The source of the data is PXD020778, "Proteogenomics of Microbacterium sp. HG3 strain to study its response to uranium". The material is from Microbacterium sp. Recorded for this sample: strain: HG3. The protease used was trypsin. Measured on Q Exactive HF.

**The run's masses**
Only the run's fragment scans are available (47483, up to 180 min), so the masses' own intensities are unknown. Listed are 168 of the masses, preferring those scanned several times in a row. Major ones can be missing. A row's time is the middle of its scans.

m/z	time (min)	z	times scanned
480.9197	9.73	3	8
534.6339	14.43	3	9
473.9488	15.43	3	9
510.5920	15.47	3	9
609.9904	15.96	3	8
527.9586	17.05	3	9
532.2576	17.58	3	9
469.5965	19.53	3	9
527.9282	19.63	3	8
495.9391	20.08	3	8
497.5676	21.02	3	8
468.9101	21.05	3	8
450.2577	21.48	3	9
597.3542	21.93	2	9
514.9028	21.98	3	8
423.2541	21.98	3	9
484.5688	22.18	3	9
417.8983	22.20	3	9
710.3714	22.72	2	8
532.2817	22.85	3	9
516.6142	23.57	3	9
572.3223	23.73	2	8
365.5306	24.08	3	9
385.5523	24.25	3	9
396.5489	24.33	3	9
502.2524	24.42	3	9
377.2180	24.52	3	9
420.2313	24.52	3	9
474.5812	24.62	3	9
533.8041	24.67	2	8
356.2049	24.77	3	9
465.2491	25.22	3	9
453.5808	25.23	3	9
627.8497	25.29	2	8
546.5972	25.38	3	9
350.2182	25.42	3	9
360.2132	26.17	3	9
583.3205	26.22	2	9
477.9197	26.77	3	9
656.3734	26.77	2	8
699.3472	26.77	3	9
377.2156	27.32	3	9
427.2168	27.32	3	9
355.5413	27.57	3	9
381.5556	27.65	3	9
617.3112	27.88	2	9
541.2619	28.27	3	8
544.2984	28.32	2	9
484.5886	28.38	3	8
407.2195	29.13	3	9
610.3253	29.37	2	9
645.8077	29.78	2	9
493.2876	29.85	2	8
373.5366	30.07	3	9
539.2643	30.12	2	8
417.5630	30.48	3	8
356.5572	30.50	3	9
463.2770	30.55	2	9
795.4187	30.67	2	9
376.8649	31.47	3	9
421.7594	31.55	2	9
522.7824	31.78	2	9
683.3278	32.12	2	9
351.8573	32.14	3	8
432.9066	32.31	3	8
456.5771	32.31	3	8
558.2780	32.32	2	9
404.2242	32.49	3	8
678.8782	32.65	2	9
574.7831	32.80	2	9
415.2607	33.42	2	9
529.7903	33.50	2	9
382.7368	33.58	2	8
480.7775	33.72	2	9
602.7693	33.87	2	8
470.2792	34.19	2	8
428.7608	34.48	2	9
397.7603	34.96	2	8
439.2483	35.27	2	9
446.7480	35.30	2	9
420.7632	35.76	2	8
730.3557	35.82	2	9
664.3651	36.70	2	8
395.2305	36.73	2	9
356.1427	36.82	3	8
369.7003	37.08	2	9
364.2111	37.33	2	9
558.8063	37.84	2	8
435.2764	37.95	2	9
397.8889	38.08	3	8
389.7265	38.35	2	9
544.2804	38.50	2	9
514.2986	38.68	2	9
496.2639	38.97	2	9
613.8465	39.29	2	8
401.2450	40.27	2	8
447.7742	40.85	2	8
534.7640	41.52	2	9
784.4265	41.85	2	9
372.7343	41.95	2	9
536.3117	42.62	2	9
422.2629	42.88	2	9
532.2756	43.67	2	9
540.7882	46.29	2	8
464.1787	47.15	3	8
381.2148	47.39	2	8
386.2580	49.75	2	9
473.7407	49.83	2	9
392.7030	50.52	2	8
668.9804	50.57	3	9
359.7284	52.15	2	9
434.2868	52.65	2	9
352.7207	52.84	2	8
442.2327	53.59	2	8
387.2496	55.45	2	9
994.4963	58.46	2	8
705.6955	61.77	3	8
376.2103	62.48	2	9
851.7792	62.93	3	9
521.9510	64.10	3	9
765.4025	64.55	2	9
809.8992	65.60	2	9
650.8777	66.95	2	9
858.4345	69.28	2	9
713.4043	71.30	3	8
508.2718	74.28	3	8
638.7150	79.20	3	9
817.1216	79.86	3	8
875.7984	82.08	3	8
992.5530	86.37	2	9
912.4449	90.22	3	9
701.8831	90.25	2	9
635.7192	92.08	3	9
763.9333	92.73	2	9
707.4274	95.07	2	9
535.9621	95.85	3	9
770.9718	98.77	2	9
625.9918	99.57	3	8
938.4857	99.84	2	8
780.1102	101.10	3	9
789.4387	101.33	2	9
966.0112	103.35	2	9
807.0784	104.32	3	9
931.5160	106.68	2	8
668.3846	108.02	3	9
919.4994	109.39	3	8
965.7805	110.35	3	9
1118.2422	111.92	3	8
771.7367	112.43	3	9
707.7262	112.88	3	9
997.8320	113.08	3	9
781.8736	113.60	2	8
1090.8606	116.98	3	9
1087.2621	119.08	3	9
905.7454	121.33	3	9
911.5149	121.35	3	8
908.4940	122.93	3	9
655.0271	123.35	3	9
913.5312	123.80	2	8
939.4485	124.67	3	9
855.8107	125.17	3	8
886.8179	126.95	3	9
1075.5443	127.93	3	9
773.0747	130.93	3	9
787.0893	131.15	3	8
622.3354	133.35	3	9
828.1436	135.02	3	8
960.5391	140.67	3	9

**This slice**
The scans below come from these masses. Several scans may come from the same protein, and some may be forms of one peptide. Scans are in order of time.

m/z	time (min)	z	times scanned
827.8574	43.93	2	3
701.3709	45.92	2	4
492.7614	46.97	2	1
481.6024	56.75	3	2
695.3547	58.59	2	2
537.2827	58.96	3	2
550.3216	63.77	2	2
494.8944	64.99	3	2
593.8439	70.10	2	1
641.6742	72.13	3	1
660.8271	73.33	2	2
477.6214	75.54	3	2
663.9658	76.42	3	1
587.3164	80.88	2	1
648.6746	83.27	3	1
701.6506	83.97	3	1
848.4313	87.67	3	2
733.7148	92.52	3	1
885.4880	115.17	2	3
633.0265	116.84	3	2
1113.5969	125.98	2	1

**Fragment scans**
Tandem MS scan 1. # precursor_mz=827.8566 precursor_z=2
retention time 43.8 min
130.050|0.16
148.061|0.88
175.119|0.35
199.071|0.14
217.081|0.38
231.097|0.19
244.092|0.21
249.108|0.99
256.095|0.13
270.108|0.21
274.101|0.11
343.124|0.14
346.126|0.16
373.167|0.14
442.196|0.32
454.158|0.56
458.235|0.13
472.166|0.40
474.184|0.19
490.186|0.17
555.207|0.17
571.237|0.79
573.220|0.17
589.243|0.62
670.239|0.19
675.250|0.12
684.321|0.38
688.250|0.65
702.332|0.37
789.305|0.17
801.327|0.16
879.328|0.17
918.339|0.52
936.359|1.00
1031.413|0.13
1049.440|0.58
Annotated peaks: no ion series assigned
Best candidate: unassigned

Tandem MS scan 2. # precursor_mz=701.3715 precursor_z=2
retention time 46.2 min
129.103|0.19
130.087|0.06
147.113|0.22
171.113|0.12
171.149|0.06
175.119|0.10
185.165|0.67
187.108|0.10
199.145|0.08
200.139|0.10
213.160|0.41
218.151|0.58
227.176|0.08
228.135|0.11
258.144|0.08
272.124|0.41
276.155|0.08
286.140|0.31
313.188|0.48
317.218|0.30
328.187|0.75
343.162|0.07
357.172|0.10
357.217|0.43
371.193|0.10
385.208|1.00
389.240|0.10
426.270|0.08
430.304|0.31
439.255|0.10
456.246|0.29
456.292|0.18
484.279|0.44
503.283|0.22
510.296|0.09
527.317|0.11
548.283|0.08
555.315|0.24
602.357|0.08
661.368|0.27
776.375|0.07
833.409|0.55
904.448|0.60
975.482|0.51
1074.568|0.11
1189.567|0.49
Annotated peaks:
| m/z | ion |
|---|---|
| 328.187 | b(3)+ |
| 185.165 | a(2)+ |
| 904.448 | y(10)+ |
| 833.409 | y(9)+ |
| 975.482 | y(11)+ |
| 1189.567 | y(13)+ |
| 213.160 | b(2)+ |
| 286.140 | int(DVA) |
| 661.368 | y(7)+ |
| 1074.568 | y(12)+ |
| 175.119 | y(1)+ |
| 548.283 | y(6)+ |
| 258.144 | int(LGS) |
| 776.375 | y(8)+ |
| 343.162 | int(GDLG) |
Best candidate: VIDVAAGDLGSSAAR - near certain
From: Serine--tRNA ligase (serS, A0A4Y4B7L3, Microbacterium maritypicum)

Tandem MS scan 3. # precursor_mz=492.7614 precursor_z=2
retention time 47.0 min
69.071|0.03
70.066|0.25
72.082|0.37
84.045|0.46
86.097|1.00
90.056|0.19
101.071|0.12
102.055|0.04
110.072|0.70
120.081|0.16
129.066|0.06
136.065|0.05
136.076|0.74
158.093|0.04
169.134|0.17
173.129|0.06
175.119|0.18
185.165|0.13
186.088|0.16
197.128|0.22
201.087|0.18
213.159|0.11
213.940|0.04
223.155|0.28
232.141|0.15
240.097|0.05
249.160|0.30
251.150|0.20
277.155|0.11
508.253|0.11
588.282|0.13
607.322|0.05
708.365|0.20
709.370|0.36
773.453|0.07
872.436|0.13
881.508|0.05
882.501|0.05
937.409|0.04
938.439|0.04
Annotated peaks:
| m/z | ion |
|---|---|
| 86.097 | L/I immonium |
| 136.076 | Y immonium |
| 84.045 | E-H2O immonium |
| 72.082 | V immonium |
| 249.160 | a(2)+ |
| 708.365 | y(6)+ |
| 175.119 | y(1)+ |
| 120.081 | F immonium |
| 232.141 | y(2)+ |
| 277.155 | b(2)+ |
| 508.253 | y(4)+ |
| 607.322 | y(5)+ |
| 102.055 | E immonium |
| 158.093 | y(1)-NH3+ |
Best candidate: IYTVFEGR - near certain
From: Sugar ABC transporter ATP-binding protein (gguA, A0ACD4BAS7, Microbacterium maritypicum)

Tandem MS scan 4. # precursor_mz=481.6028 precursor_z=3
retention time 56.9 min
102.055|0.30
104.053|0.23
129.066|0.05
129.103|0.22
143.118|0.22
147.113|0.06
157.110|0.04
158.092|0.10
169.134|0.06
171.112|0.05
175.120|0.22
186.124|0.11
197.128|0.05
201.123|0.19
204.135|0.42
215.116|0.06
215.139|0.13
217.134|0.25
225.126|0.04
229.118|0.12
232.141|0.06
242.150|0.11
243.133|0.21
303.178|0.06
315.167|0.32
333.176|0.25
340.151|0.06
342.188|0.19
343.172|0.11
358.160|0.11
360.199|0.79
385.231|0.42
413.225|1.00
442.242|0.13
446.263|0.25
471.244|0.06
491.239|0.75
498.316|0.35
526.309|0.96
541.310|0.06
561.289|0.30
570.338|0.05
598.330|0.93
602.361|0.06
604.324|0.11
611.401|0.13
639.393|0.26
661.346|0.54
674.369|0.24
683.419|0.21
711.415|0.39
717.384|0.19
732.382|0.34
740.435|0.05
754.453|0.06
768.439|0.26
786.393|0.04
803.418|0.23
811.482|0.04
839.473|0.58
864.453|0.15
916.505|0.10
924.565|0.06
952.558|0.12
Annotated peaks:
| m/z | ion |
|---|---|
| 598.330 | b(6)+ |
| 360.199 | y(4)+ |
| 491.239 | y(5)+ |
| 839.473 | b(9)+ |
| 661.346 | y(7)+ |
| 711.415 | b(7)+ |
| 732.382 | y(8)+ |
| 102.055 | E immonium |
| 104.053 | M immonium |
| 175.120 | y(1)+ |
| 683.419 | a(7)+ |
| 442.242 | b(4)+ |
| 952.558 | b(10)+ |
| 343.172 | b(3)+ |
| 604.324 | y(6)+ |
| 242.150 | int(GIA) |
| 158.092 | y(1)-NH3+ |
| 924.565 | a(10)+ |
| 232.141 | y(2)+ |
| 541.310 | b(5)+ |
| 303.178 | y(3)+ |
| 215.116 | y(2)-NH3+ |
| 570.338 | a(6)+ |
| 811.482 | a(9)+ |
| 157.110 | y(1)-H2O+ |
Best candidate: RGEVVGIAGLMGAGR - near certain
From: Sugar ABC transporter ATP-binding protein (gguA, A0ACD4BAS7, Microbacterium maritypicum)
Further peaks fit a co-eluting peptide: RANALLELDIEGK (3+, m/z 481.27): y(1)+ 147.113, y(2)+ 204.135, y(3)+ 333.176, b(3)+ 342.188, b(4)+ 413.225, y(4)+ 446.263, b(5)+ 526.309, y(5)+ 561.289, b(6)+ 639.393, y(6)+ 674.369, b(7)+ 768.439, y(7)+ 803.418, y(8)+ 916.505

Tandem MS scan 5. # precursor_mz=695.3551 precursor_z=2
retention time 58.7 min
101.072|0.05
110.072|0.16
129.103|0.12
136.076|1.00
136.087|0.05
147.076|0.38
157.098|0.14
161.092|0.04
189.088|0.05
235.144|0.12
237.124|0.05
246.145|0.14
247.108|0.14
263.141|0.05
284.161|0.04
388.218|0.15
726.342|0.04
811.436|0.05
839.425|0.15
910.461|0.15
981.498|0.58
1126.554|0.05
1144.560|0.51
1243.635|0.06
Annotated peaks:
| m/z | ion |
|---|---|
| 136.076 | Y immonium |
| 981.498 | b(10)+ |
| 1144.560 | b(11)+ |
| 147.076 | y(2)+ |
| 110.072 | H immonium |
| 910.461 | b(9)+ |
| 839.425 | b(8)+ |
| 157.098 | int(VG) |
| 246.145 | y(3)+ |
| 129.103 | int(VG-CO) |
| 235.144 | int(YV-CO) |
| 1243.635 | b(12)+ |
| 263.141 | int(YV) |
| 811.436 | a(8)+ |
| 1126.554 | b(11)-H2O+ |
| 189.088 | b(2)+ |
| 161.092 | a(2)+ |
| 726.342 | b(7)+ |
| 284.161 | b(3)-H2O+ |
Best candidate: STLTGEHLAAYVGA - near certain

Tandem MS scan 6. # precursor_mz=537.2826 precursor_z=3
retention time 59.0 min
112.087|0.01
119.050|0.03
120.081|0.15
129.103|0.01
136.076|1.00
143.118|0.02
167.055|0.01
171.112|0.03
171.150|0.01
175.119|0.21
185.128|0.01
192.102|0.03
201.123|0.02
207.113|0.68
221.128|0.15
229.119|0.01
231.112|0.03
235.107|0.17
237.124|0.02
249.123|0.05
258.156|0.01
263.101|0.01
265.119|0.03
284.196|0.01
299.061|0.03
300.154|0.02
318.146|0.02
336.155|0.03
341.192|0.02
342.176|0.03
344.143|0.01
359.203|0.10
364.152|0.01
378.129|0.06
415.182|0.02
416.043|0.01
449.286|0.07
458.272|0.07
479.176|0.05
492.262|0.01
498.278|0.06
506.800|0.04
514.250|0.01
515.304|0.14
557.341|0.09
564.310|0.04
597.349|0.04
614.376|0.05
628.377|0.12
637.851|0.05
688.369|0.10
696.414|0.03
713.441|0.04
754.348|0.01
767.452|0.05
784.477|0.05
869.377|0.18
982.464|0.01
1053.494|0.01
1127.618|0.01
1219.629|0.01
Annotated peaks:
| m/z | ion |
|---|---|
| 136.076 | Y immonium |
| 207.113 | a(2)+ |
| 175.119 | y(1)+ |
| 235.107 | b(2)+ |
| 221.128 | int(TF-CO) |
| 120.081 | F immonium |
| 515.304 | y(4)+ |
| 688.369 | y(12)++ |
| 449.286 | y(8)++ |
| 378.129 | int(FDD) |
| 498.278 | y(4)-NH3+ |
| 767.452 | y(7)-NH3+ |
| 637.851 | y(11)++ |
| 614.376 | y(5)+ |
| 249.123 | int(TF) |
| 784.477 | y(7)+ |
| 479.176 | int(TFDD) |
| 713.441 | y(6)+ |
| 506.800 | y(9)++ |
| 564.310 | y(10)++ |
| 597.349 | y(5)-NH3+ |
| 336.155 | b(3)+ |
| 171.112 | int(AV) |
| 696.414 | y(6)-NH3+ |
| 231.112 | int(TF-H2O) |
| 265.119 | int(YT) |
| 318.146 | b(3)-H2O+ |
| 237.124 | int(YT-CO) |
| 201.123 | int(DI-CO) |
| 143.118 | int(AV-CO) |
| 300.154 | int(DIA) |
| 341.192 | int(PSR) |
| 415.182 | int(DDIA) |
| 112.087 | R-NH3 immonium |
| 229.119 | int(DI) |
| 364.152 | int(TFD) |
| 185.128 | int(IA) |
| 344.143 | int(DDI) |
| 263.101 | int(FD) |
| 1127.618 | y(10)+ |
| 258.156 | y(4)++ |
| 284.196 | int(IAV) |
Best candidate: AYTFDDIAVVPSRR - near certain
From: GuaB3 family IMP dehydrogenase-related protein (NMQ05_05310, A0ACD4BCW0, Microbacterium maritypicum)

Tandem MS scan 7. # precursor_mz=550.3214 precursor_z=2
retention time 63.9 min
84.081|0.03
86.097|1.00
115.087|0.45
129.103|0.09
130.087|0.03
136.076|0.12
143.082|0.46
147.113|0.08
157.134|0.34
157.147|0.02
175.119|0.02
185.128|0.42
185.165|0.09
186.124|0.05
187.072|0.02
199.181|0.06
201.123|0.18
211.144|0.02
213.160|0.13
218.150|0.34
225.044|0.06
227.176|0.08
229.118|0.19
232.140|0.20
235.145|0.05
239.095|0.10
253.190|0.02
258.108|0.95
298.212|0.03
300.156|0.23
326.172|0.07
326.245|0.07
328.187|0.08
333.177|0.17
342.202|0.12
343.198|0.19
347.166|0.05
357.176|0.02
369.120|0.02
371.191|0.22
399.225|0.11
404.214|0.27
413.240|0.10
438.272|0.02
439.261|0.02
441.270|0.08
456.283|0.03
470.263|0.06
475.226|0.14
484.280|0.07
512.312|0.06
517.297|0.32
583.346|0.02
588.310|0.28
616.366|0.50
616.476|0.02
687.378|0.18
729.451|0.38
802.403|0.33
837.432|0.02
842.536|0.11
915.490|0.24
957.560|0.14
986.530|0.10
Annotated peaks:
| m/z | ion |
|---|---|
| 86.097 | L/I immonium |
| 258.108 | b(3)+ |
| 616.366 | y(6)+ |
| 143.082 | b(2)+ |
| 115.087 | a(2)+ |
| 729.451 | y(7)+ |
| 218.150 | y(2)+ |
| 517.297 | y(5)+ |
| 404.214 | y(4)+ |
| 300.156 | int(ADL) |
| 371.191 | b(4)+ |
| 229.118 | int(DL) |
| 343.198 | a(4)+ |
| 201.123 | y(2)-NH3+ |
| 333.177 | y(3)+ |
| 957.560 | y(9)+ |
| 213.160 | int(LV) |
| 342.202 | int(DLL) |
| 842.536 | y(8)+ |
| 399.225 | int(VIAD) |
| 185.165 | int(LV-CO) |
| 129.103 | y(1)-H2O+ |
| 441.270 | int(DLLV) |
| 227.176 | int(LL) |
| 147.113 | y(1)+ |
| 326.245 | int(LLV) |
| 484.280 | b(5)+ |
| 199.181 | int(LL-CO) |
| 130.087 | y(1)-NH3+ |
| 84.081 | K-NH3 immonium |
| 456.283 | a(5)+ |
| 187.072 | int(AD) |
| 583.346 | b(6)+ |
Best candidate: AADLLVIADAK - near certain
Further peaks fit a co-eluting peptide: LALDVLQDGR (2+, m/z 550.31): y(1)+ 175.119, b(2)+ 185.128, y(2)+ 232.140, b(3)+ 298.212, y(3)+ 347.166, b(4)+ 413.240, y(4)+ 475.226, b(5)+ 512.312, y(5)+ 588.310, y(6)+ 687.378, y(7)+ 802.403, y(8)+ 915.490, y(9)+ 986.530

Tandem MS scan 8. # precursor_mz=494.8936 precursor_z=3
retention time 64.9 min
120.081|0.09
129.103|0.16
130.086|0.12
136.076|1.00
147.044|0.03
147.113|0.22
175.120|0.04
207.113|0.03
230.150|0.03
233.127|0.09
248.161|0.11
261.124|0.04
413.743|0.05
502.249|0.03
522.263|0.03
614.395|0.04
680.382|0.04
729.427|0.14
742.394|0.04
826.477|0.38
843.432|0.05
Annotated peaks: no ion series assigned
Best candidate: not identified

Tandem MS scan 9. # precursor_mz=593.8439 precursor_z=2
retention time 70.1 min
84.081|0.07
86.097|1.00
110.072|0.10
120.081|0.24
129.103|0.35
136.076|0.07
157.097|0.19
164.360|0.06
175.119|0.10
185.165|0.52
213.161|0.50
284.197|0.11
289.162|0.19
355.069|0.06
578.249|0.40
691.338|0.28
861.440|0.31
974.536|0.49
Annotated peaks:
| m/z | ion |
|---|---|
| 86.097 | L/I immonium |
| 185.165 | a(2)+ |
| 213.161 | b(2)+ |
| 974.536 | y(10)+ |
| 578.249 | y(6)+ |
| 861.440 | y(9)+ |
| 691.338 | y(7)+ |
| 289.162 | y(3)+ |
| 284.197 | int(LGL) |
| 175.119 | y(1)+ |
Best candidate: IVLGLLSSDGGR - near certain

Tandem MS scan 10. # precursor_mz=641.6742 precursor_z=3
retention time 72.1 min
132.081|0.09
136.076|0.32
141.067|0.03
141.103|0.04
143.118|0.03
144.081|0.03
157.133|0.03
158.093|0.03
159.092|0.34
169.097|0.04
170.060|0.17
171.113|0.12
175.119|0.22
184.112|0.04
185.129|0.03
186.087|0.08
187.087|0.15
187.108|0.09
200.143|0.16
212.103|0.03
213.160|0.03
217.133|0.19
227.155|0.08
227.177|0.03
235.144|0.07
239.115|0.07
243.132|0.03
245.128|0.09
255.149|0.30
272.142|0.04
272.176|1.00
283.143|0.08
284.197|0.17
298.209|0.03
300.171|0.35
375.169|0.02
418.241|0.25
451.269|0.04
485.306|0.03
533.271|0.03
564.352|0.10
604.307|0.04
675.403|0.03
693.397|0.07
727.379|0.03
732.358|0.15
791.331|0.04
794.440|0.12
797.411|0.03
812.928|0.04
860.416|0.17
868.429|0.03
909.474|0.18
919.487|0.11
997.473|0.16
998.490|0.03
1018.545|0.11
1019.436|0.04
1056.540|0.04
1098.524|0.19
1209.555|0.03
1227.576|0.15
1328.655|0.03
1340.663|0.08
Annotated peaks:
| m/z | ion |
|---|---|
| 272.176 | a(2)+ |
| 300.171 | b(2)+ |
| 159.092 | W immonium |
| 418.241 | y(4)+ |
| 175.119 | y(1)+ |
| 1098.524 | y(10)+ |
| 860.416 | y(8)+ |
| 284.197 | int(IVA) |
| 997.473 | y(9)+ |
| 732.358 | y(7)+ |
| 1227.576 | y(11)+ |
| 171.113 | int(VA) |
| 187.108 | int(SV) |
| 1340.663 | y(12)+ |
| 239.115 | int(TH) |
| 604.307 | y(6)+ |
| 169.097 | int(SV-H2O) |
| 533.271 | y(5)+ |
| 157.133 | int(AL-CO) |
| 143.118 | int(VA-CO) |
| 727.379 | y(13)++ |
| 227.177 | int(LL) |
| 1209.555 | y(11)-H2O+ |
| 185.129 | int(AL) |
| 158.093 | y(1)-NH3+ |
| 243.132 | int(LE) |
| 213.160 | int(IV) |
Best candidate: WIVALLETHQQADGSVR - near certain
From: Serine--tRNA ligase (serS, A0A4Y4B7L3, Microbacterium maritypicum)

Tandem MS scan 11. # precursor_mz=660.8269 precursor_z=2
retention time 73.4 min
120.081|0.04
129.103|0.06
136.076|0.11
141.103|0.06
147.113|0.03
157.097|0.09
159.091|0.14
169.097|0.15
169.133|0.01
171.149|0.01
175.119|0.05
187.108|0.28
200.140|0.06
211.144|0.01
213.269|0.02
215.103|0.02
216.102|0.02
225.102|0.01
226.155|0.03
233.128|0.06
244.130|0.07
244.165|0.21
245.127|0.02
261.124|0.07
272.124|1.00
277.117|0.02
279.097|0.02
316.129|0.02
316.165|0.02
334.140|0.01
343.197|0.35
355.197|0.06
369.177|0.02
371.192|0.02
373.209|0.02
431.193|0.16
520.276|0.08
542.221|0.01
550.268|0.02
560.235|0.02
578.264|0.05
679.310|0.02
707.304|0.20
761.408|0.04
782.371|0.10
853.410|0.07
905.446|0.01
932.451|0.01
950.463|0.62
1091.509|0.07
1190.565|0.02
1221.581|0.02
Annotated peaks:
| m/z | ion |
|---|---|
| 272.124 | b(3)+ |
| 950.463 | y(8)+ |
| 343.197 | a(4)+ |
| 187.108 | int(DV-CO) |
| 244.165 | y(2)+ |
| 707.304 | int(PAFDFE) |
| 431.193 | int(PAFD) |
| 169.097 | int(PA) |
| 782.371 | y(6)+ |
| 157.097 | b(2)+ |
| 520.276 | y(4)+ |
| 853.410 | y(7)+ |
| 244.130 | a(3)+ |
| 141.103 | int(PA-CO) |
| 129.103 | a(2)+ |
| 355.197 | y(3)-H2O+ |
| 578.264 | int(PAFDF) |
| 120.081 | F immonium |
| 147.113 | y(1)+ |
| 226.155 | y(2)-H2O+ |
| 371.192 | b(4)+ |
| 1221.581 | y(11)+ |
| 277.117 | int(FE) |
| 369.177 | int(GDVP) |
| 215.103 | int(DV) |
| 316.165 | int(PAF) |
| 373.209 | y(3)+ |
| 334.140 | int(AFD) |
| 932.451 | y(8)-H2O+ |
Best candidate: VGDVPAFDFEPK - near certain
From: Serine--tRNA ligase (serS, A0A4Y4B7L3, Microbacterium maritypicum)

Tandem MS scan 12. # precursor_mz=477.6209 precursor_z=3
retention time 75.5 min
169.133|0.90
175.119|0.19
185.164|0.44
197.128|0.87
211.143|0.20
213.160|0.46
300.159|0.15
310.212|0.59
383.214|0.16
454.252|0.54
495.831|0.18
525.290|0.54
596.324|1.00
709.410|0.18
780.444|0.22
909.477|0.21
Annotated peaks:
| m/z | ion |
|---|---|
| 596.324 | y(6)+ |
| 169.133 | int(PV-CO) |
| 197.128 | int(PV) |
| 310.212 | b(3)+ |
| 525.290 | y(5)+ |
| 454.252 | y(4)+ |
| 213.160 | int(VI) |
| 185.164 | int(VI-CO) |
| 780.444 | y(8)+ |
| 211.143 | b(2)+ |
| 175.119 | y(1)+ |
| 709.410 | y(7)+ |
| 383.214 | y(3)+ |
Best candidate: IPVIVEALAAAHAR - near certain
From: Glutamate 5-kinase (proB, A0ACD4BA98, Microbacterium maritypicum)

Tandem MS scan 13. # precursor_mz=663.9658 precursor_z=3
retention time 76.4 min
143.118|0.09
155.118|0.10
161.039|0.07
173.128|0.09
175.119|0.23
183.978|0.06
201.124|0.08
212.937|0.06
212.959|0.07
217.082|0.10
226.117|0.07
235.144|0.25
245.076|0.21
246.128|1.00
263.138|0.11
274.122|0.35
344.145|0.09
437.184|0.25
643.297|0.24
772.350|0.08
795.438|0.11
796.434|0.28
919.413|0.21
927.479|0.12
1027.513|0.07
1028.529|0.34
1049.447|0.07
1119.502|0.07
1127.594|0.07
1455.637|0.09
Annotated peaks:
| m/z | ion |
|---|---|
| 246.128 | a(2)+ |
| 274.122 | b(2)+ |
| 235.144 | int(YV-CO) |
| 437.184 | b(3)+ |
| 643.297 | y(5)+ |
| 175.119 | y(1)+ |
| 919.413 | y(7)+ |
| 263.138 | int(YV) |
| 772.350 | y(6)+ |
| 1119.502 | y(9)+ |
Best candidate: C(cam)LYVFSTAEFEAMHER - very likely
From: Division/cell wall cluster transcriptional repressor MraZ (mraZ, A0ACD4B9V0, Microbacterium maritypicum)

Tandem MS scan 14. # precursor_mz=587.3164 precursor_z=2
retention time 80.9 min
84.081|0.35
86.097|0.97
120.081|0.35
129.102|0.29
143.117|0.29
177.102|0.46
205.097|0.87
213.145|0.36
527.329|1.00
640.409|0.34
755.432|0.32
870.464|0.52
Annotated peaks:
| m/z | ion |
|---|---|
| 527.329 | y(5)+ |
| 86.097 | L/I immonium |
| 205.097 | b(2)+ |
| 870.464 | y(8)+ |
| 177.102 | a(2)+ |
| 120.081 | F immonium |
| 640.409 | y(6)+ |
| 755.432 | y(7)+ |
Best candidate: GFVDDLPALAR - near certain

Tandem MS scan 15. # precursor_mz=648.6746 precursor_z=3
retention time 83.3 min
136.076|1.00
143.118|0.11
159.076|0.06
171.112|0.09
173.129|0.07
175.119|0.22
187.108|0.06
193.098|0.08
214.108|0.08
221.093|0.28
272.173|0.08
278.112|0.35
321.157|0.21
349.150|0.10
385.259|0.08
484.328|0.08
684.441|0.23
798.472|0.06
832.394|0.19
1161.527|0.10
Annotated peaks:
| m/z | ion |
|---|---|
| 684.441 | y(6)+ |
| 175.119 | y(1)+ |
| 832.394 | b(8)+ |
| 1161.527 | b(11)+ |
| 484.328 | y(4)+ |
| 385.259 | y(3)+ |
| 272.173 | y(2)+ |
Best candidate: GRGEDFVAVDDVSLVIPR - very likely
From: ABC transporter ATP-binding protein (PWF71_04035, A0AAJ5VCQ4, Microbacterium maritypicum)

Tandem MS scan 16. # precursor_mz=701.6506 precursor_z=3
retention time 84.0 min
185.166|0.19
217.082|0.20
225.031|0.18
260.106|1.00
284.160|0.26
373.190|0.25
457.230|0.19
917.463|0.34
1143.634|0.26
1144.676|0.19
Annotated peaks:
| m/z | ion |
|---|---|
| 260.106 | b(3)+ |
| 373.190 | b(4)+ |
| 217.082 | int(DT) |
Best candidate: AMGLDDTVAFLTDAPAEHND - toss-up
From: Uncharacterized protein (NS220_06265, A0A147EYQ1, Microbacterium testaceum), if the peptide is right

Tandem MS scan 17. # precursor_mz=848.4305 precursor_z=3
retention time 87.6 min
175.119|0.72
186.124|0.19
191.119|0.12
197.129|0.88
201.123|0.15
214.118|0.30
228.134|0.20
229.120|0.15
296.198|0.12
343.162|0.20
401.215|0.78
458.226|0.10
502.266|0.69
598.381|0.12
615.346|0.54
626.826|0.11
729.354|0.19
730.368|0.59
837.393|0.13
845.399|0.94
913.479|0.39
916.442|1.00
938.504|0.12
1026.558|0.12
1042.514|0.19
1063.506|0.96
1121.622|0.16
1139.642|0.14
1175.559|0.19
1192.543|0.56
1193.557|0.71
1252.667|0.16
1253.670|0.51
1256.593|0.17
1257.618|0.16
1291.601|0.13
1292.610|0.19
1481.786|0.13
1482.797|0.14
Annotated peaks:
| m/z | ion |
|---|---|
| 916.442 | y(8)+ |
| 1063.506 | y(9)+ |
| 845.399 | y(7)+ |
| 197.129 | b(2)+ |
| 401.215 | y(3)+ |
| 175.119 | y(1)+ |
| 1193.557 | y(10)+ 13C |
| 502.266 | y(4)+ |
| 730.368 | y(6)+ |
| 1192.543 | y(10)+ |
| 615.346 | y(5)+ |
| 214.118 | int(NV) |
| 228.134 | int(IN) |
| 343.162 | int(NVE) |
| 1042.514 | y(19)-NH3++ |
| 186.124 | int(NV-CO) |
| 1292.610 | y(11)+ 13C |
| 1252.667 | b(12)+ |
| 201.123 | int(SL) |
| 229.120 | int(VE) |
| 1291.601 | y(11)+ |
| 938.504 | b(9)+ |
| 296.198 | b(3)+ |
| 626.826 | b(12)++ |
Best candidate: VPVFTGHSLSINVEFADDITPER - near certain

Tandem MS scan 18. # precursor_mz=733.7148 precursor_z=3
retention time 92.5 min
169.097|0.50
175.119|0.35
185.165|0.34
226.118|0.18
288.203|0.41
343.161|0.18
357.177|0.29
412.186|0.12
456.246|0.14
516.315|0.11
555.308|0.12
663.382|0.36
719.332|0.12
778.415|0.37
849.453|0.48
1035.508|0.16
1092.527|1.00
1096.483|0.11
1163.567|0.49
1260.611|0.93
Annotated peaks:
| m/z | ion |
|---|---|
| 1092.527 | y(10)+ |
| 1260.611 | y(12)+ |
| 169.097 | int(PA) |
| 1163.567 | y(11)+ |
| 849.453 | y(7)+ |
| 288.203 | y(2)+ |
| 778.415 | y(6)+ |
| 663.382 | y(5)+ |
| 175.119 | y(1)+ |
| 357.177 | b(3)+ |
| 343.161 | int(ENV) |
| 226.118 | int(PAG) |
| 1035.508 | y(9)+ |
| 456.246 | b(4)+ |
| 412.186 | int(PAGGE) |
| 555.308 | b(5)+ |
| 516.315 | y(4)+ |
Best candidate: IENVVIDGVPAGGEADFVELR - near certain
From: Serine--tRNA ligase (serS, A0A4Y4B7L3, Microbacterium maritypicum)

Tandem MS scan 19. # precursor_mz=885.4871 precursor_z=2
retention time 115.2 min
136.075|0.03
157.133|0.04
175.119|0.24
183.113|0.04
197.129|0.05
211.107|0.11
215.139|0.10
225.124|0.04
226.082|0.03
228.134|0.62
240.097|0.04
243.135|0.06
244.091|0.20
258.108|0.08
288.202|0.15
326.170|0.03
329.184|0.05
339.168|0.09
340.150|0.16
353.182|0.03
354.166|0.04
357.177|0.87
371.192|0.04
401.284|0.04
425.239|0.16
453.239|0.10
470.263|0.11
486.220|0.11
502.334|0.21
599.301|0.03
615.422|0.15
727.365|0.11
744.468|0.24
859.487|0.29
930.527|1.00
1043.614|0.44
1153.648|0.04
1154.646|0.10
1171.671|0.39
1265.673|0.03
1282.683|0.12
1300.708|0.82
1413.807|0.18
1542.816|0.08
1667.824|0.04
Annotated peaks:
| m/z | ion |
|---|---|
| 930.527 | y(8)+ |
| 357.177 | b(3)+ |
| 1300.708 | y(11)+ |
| 228.134 | b(2)+ |
| 1043.614 | y(9)+ |
| 1171.671 | y(10)+ |
| 859.487 | y(7)+ |
| 175.119 | y(1)+ |
| 744.468 | y(6)+ |
| 502.334 | y(4)+ |
| 244.091 | int(NE) |
| 1413.807 | y(12)+ |
| 340.150 | b(3)-NH3+ |
| 288.202 | y(2)+ |
| 615.422 | y(5)+ |
| 1282.683 | y(11)-H2O+ |
| 211.107 | b(2)-NH3+ |
| 727.365 | b(6)+ |
| 470.263 | b(4)+ |
| 486.220 | int(NEIE) |
| 453.239 | b(4)-NH3+ |
| 215.139 | int(IT) |
| 1154.646 | y(10)-NH3+ |
| 339.168 | b(3)-H2O+ |
| 1542.816 | y(13)+ |
| 258.108 | int(EQ) |
| 243.135 | int(EI) |
| 197.129 | int(IT-H2O) |
| 329.184 | a(3)+ |
| 225.124 | int(EI-H2O) |
| 401.284 | y(3)+ |
| 1153.648 | y(10)-H2O+ |
| 240.097 | int(EQ-H2O) |
| 371.192 | int(IEQ) |
| 353.182 | int(IEQ-H2O) |
| 599.301 | b(5)+ |
| 226.082 | int(NE-H2O) |
Best candidate: LNEIEQIADEITIIR - near certain
From: Sugar ABC transporter ATP-binding protein (gguA, A0ACD4BAS7, Microbacterium maritypicum)

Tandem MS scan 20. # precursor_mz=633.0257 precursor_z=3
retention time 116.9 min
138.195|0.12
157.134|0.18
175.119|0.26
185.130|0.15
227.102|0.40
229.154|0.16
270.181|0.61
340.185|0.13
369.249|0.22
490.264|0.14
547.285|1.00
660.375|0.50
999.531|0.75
Annotated peaks:
| m/z | ion |
|---|---|
| 547.285 | y(5)+ |
| 270.181 | b(3)+ |
| 660.375 | y(6)+ |
| 227.102 | int(PE) |
| 175.119 | y(1)+ |
| 369.249 | b(4)+ |
| 490.264 | y(4)+ |
| 340.185 | int(ELP) |
Best candidate: GVIVISSELPELLGISDR - very likely
From: Sugar ABC transporter ATP-binding protein (gguA, A0ACD4BAS7, Microbacterium maritypicum)

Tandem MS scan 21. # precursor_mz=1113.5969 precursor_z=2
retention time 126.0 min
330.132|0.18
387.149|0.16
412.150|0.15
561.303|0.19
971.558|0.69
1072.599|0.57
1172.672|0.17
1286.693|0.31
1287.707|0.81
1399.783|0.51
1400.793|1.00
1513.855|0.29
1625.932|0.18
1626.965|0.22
Annotated peaks:
| m/z | ion |
|---|---|
| 971.558 | y(9)+ |
| 1072.599 | y(10)+ |
| 1399.783 | y(13)+ |
| 1286.693 | y(12)+ |
| 561.303 | y(5)+ |
| 330.132 | int(DVD) |
| 1625.932 | y(15)+ |
| 387.149 | b(4)+ |
Best candidate: GDVDDVLLLDVTPLSLGVETR - very likely

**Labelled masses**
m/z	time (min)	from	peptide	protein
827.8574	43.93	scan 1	unassigned	-
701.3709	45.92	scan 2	VIDVAAGDLGSSAAR	serS
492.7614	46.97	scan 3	IYTVFEGR	gguA
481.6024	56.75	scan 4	RGEVVGIAGLMGAGR	gguA
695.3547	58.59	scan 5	STLTGEHLAAYVGA	-
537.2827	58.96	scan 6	AYTFDDIAVVPSRR	GuaB3 family IMP dehydrogenase-related protein (A0ACD4BCW0)
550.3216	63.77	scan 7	AADLLVIADAK	-
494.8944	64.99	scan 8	unassigned	-
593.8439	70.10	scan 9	IVLGLLSSDGGR	-
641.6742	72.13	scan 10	WIVALLETHQQADGSVR	serS
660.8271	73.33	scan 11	VGDVPAFDFEPK	serS
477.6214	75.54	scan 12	IPVIVEALAAAHAR	proB
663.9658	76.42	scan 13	C(cam)LYVFSTAEFEAMHER	mraZ
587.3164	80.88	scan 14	GFVDDLPALAR	-
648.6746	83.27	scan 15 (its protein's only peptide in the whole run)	GRGEDFVAVDDVSLVIPR	ABC transporter ATP-binding protein (A0AAJ5VCQ4) (rests on one peptide)
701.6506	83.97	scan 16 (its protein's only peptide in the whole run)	AMGLDDTVAFLTDAPAEHND (uncertain)	Uncharacterized protein (A0A147EYQ1), if the peptide is right (rests on one peptide)
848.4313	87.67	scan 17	VPVFTGHSLSINVEFADDITPER	-
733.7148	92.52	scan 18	IENVVIDGVPAGGEADFVELR	serS
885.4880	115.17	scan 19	LNEIEQIADEITIIR	gguA
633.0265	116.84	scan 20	GVIVISSELPELLGISDR	gguA
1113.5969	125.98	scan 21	GDVDDVLLLDVTPLSLGVETR	-

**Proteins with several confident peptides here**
- Scans 2, 10, 11 and 18: 4 peptides of Serine--tRNA ligase (serS, A0A4Y4B7L3, Microbacterium maritypicum). These scans cover residues 102-122, 124-135, 316-330 and 397-413 of its 438 residues.
- Scans 3, 4, 19 and 20: 4 peptides of Sugar ABC transporter ATP-binding protein (gguA, A0ACD4BAS7, Microbacterium maritypicum). These scans cover residues 203-217, 289-303 and 460-485 of its 513 residues.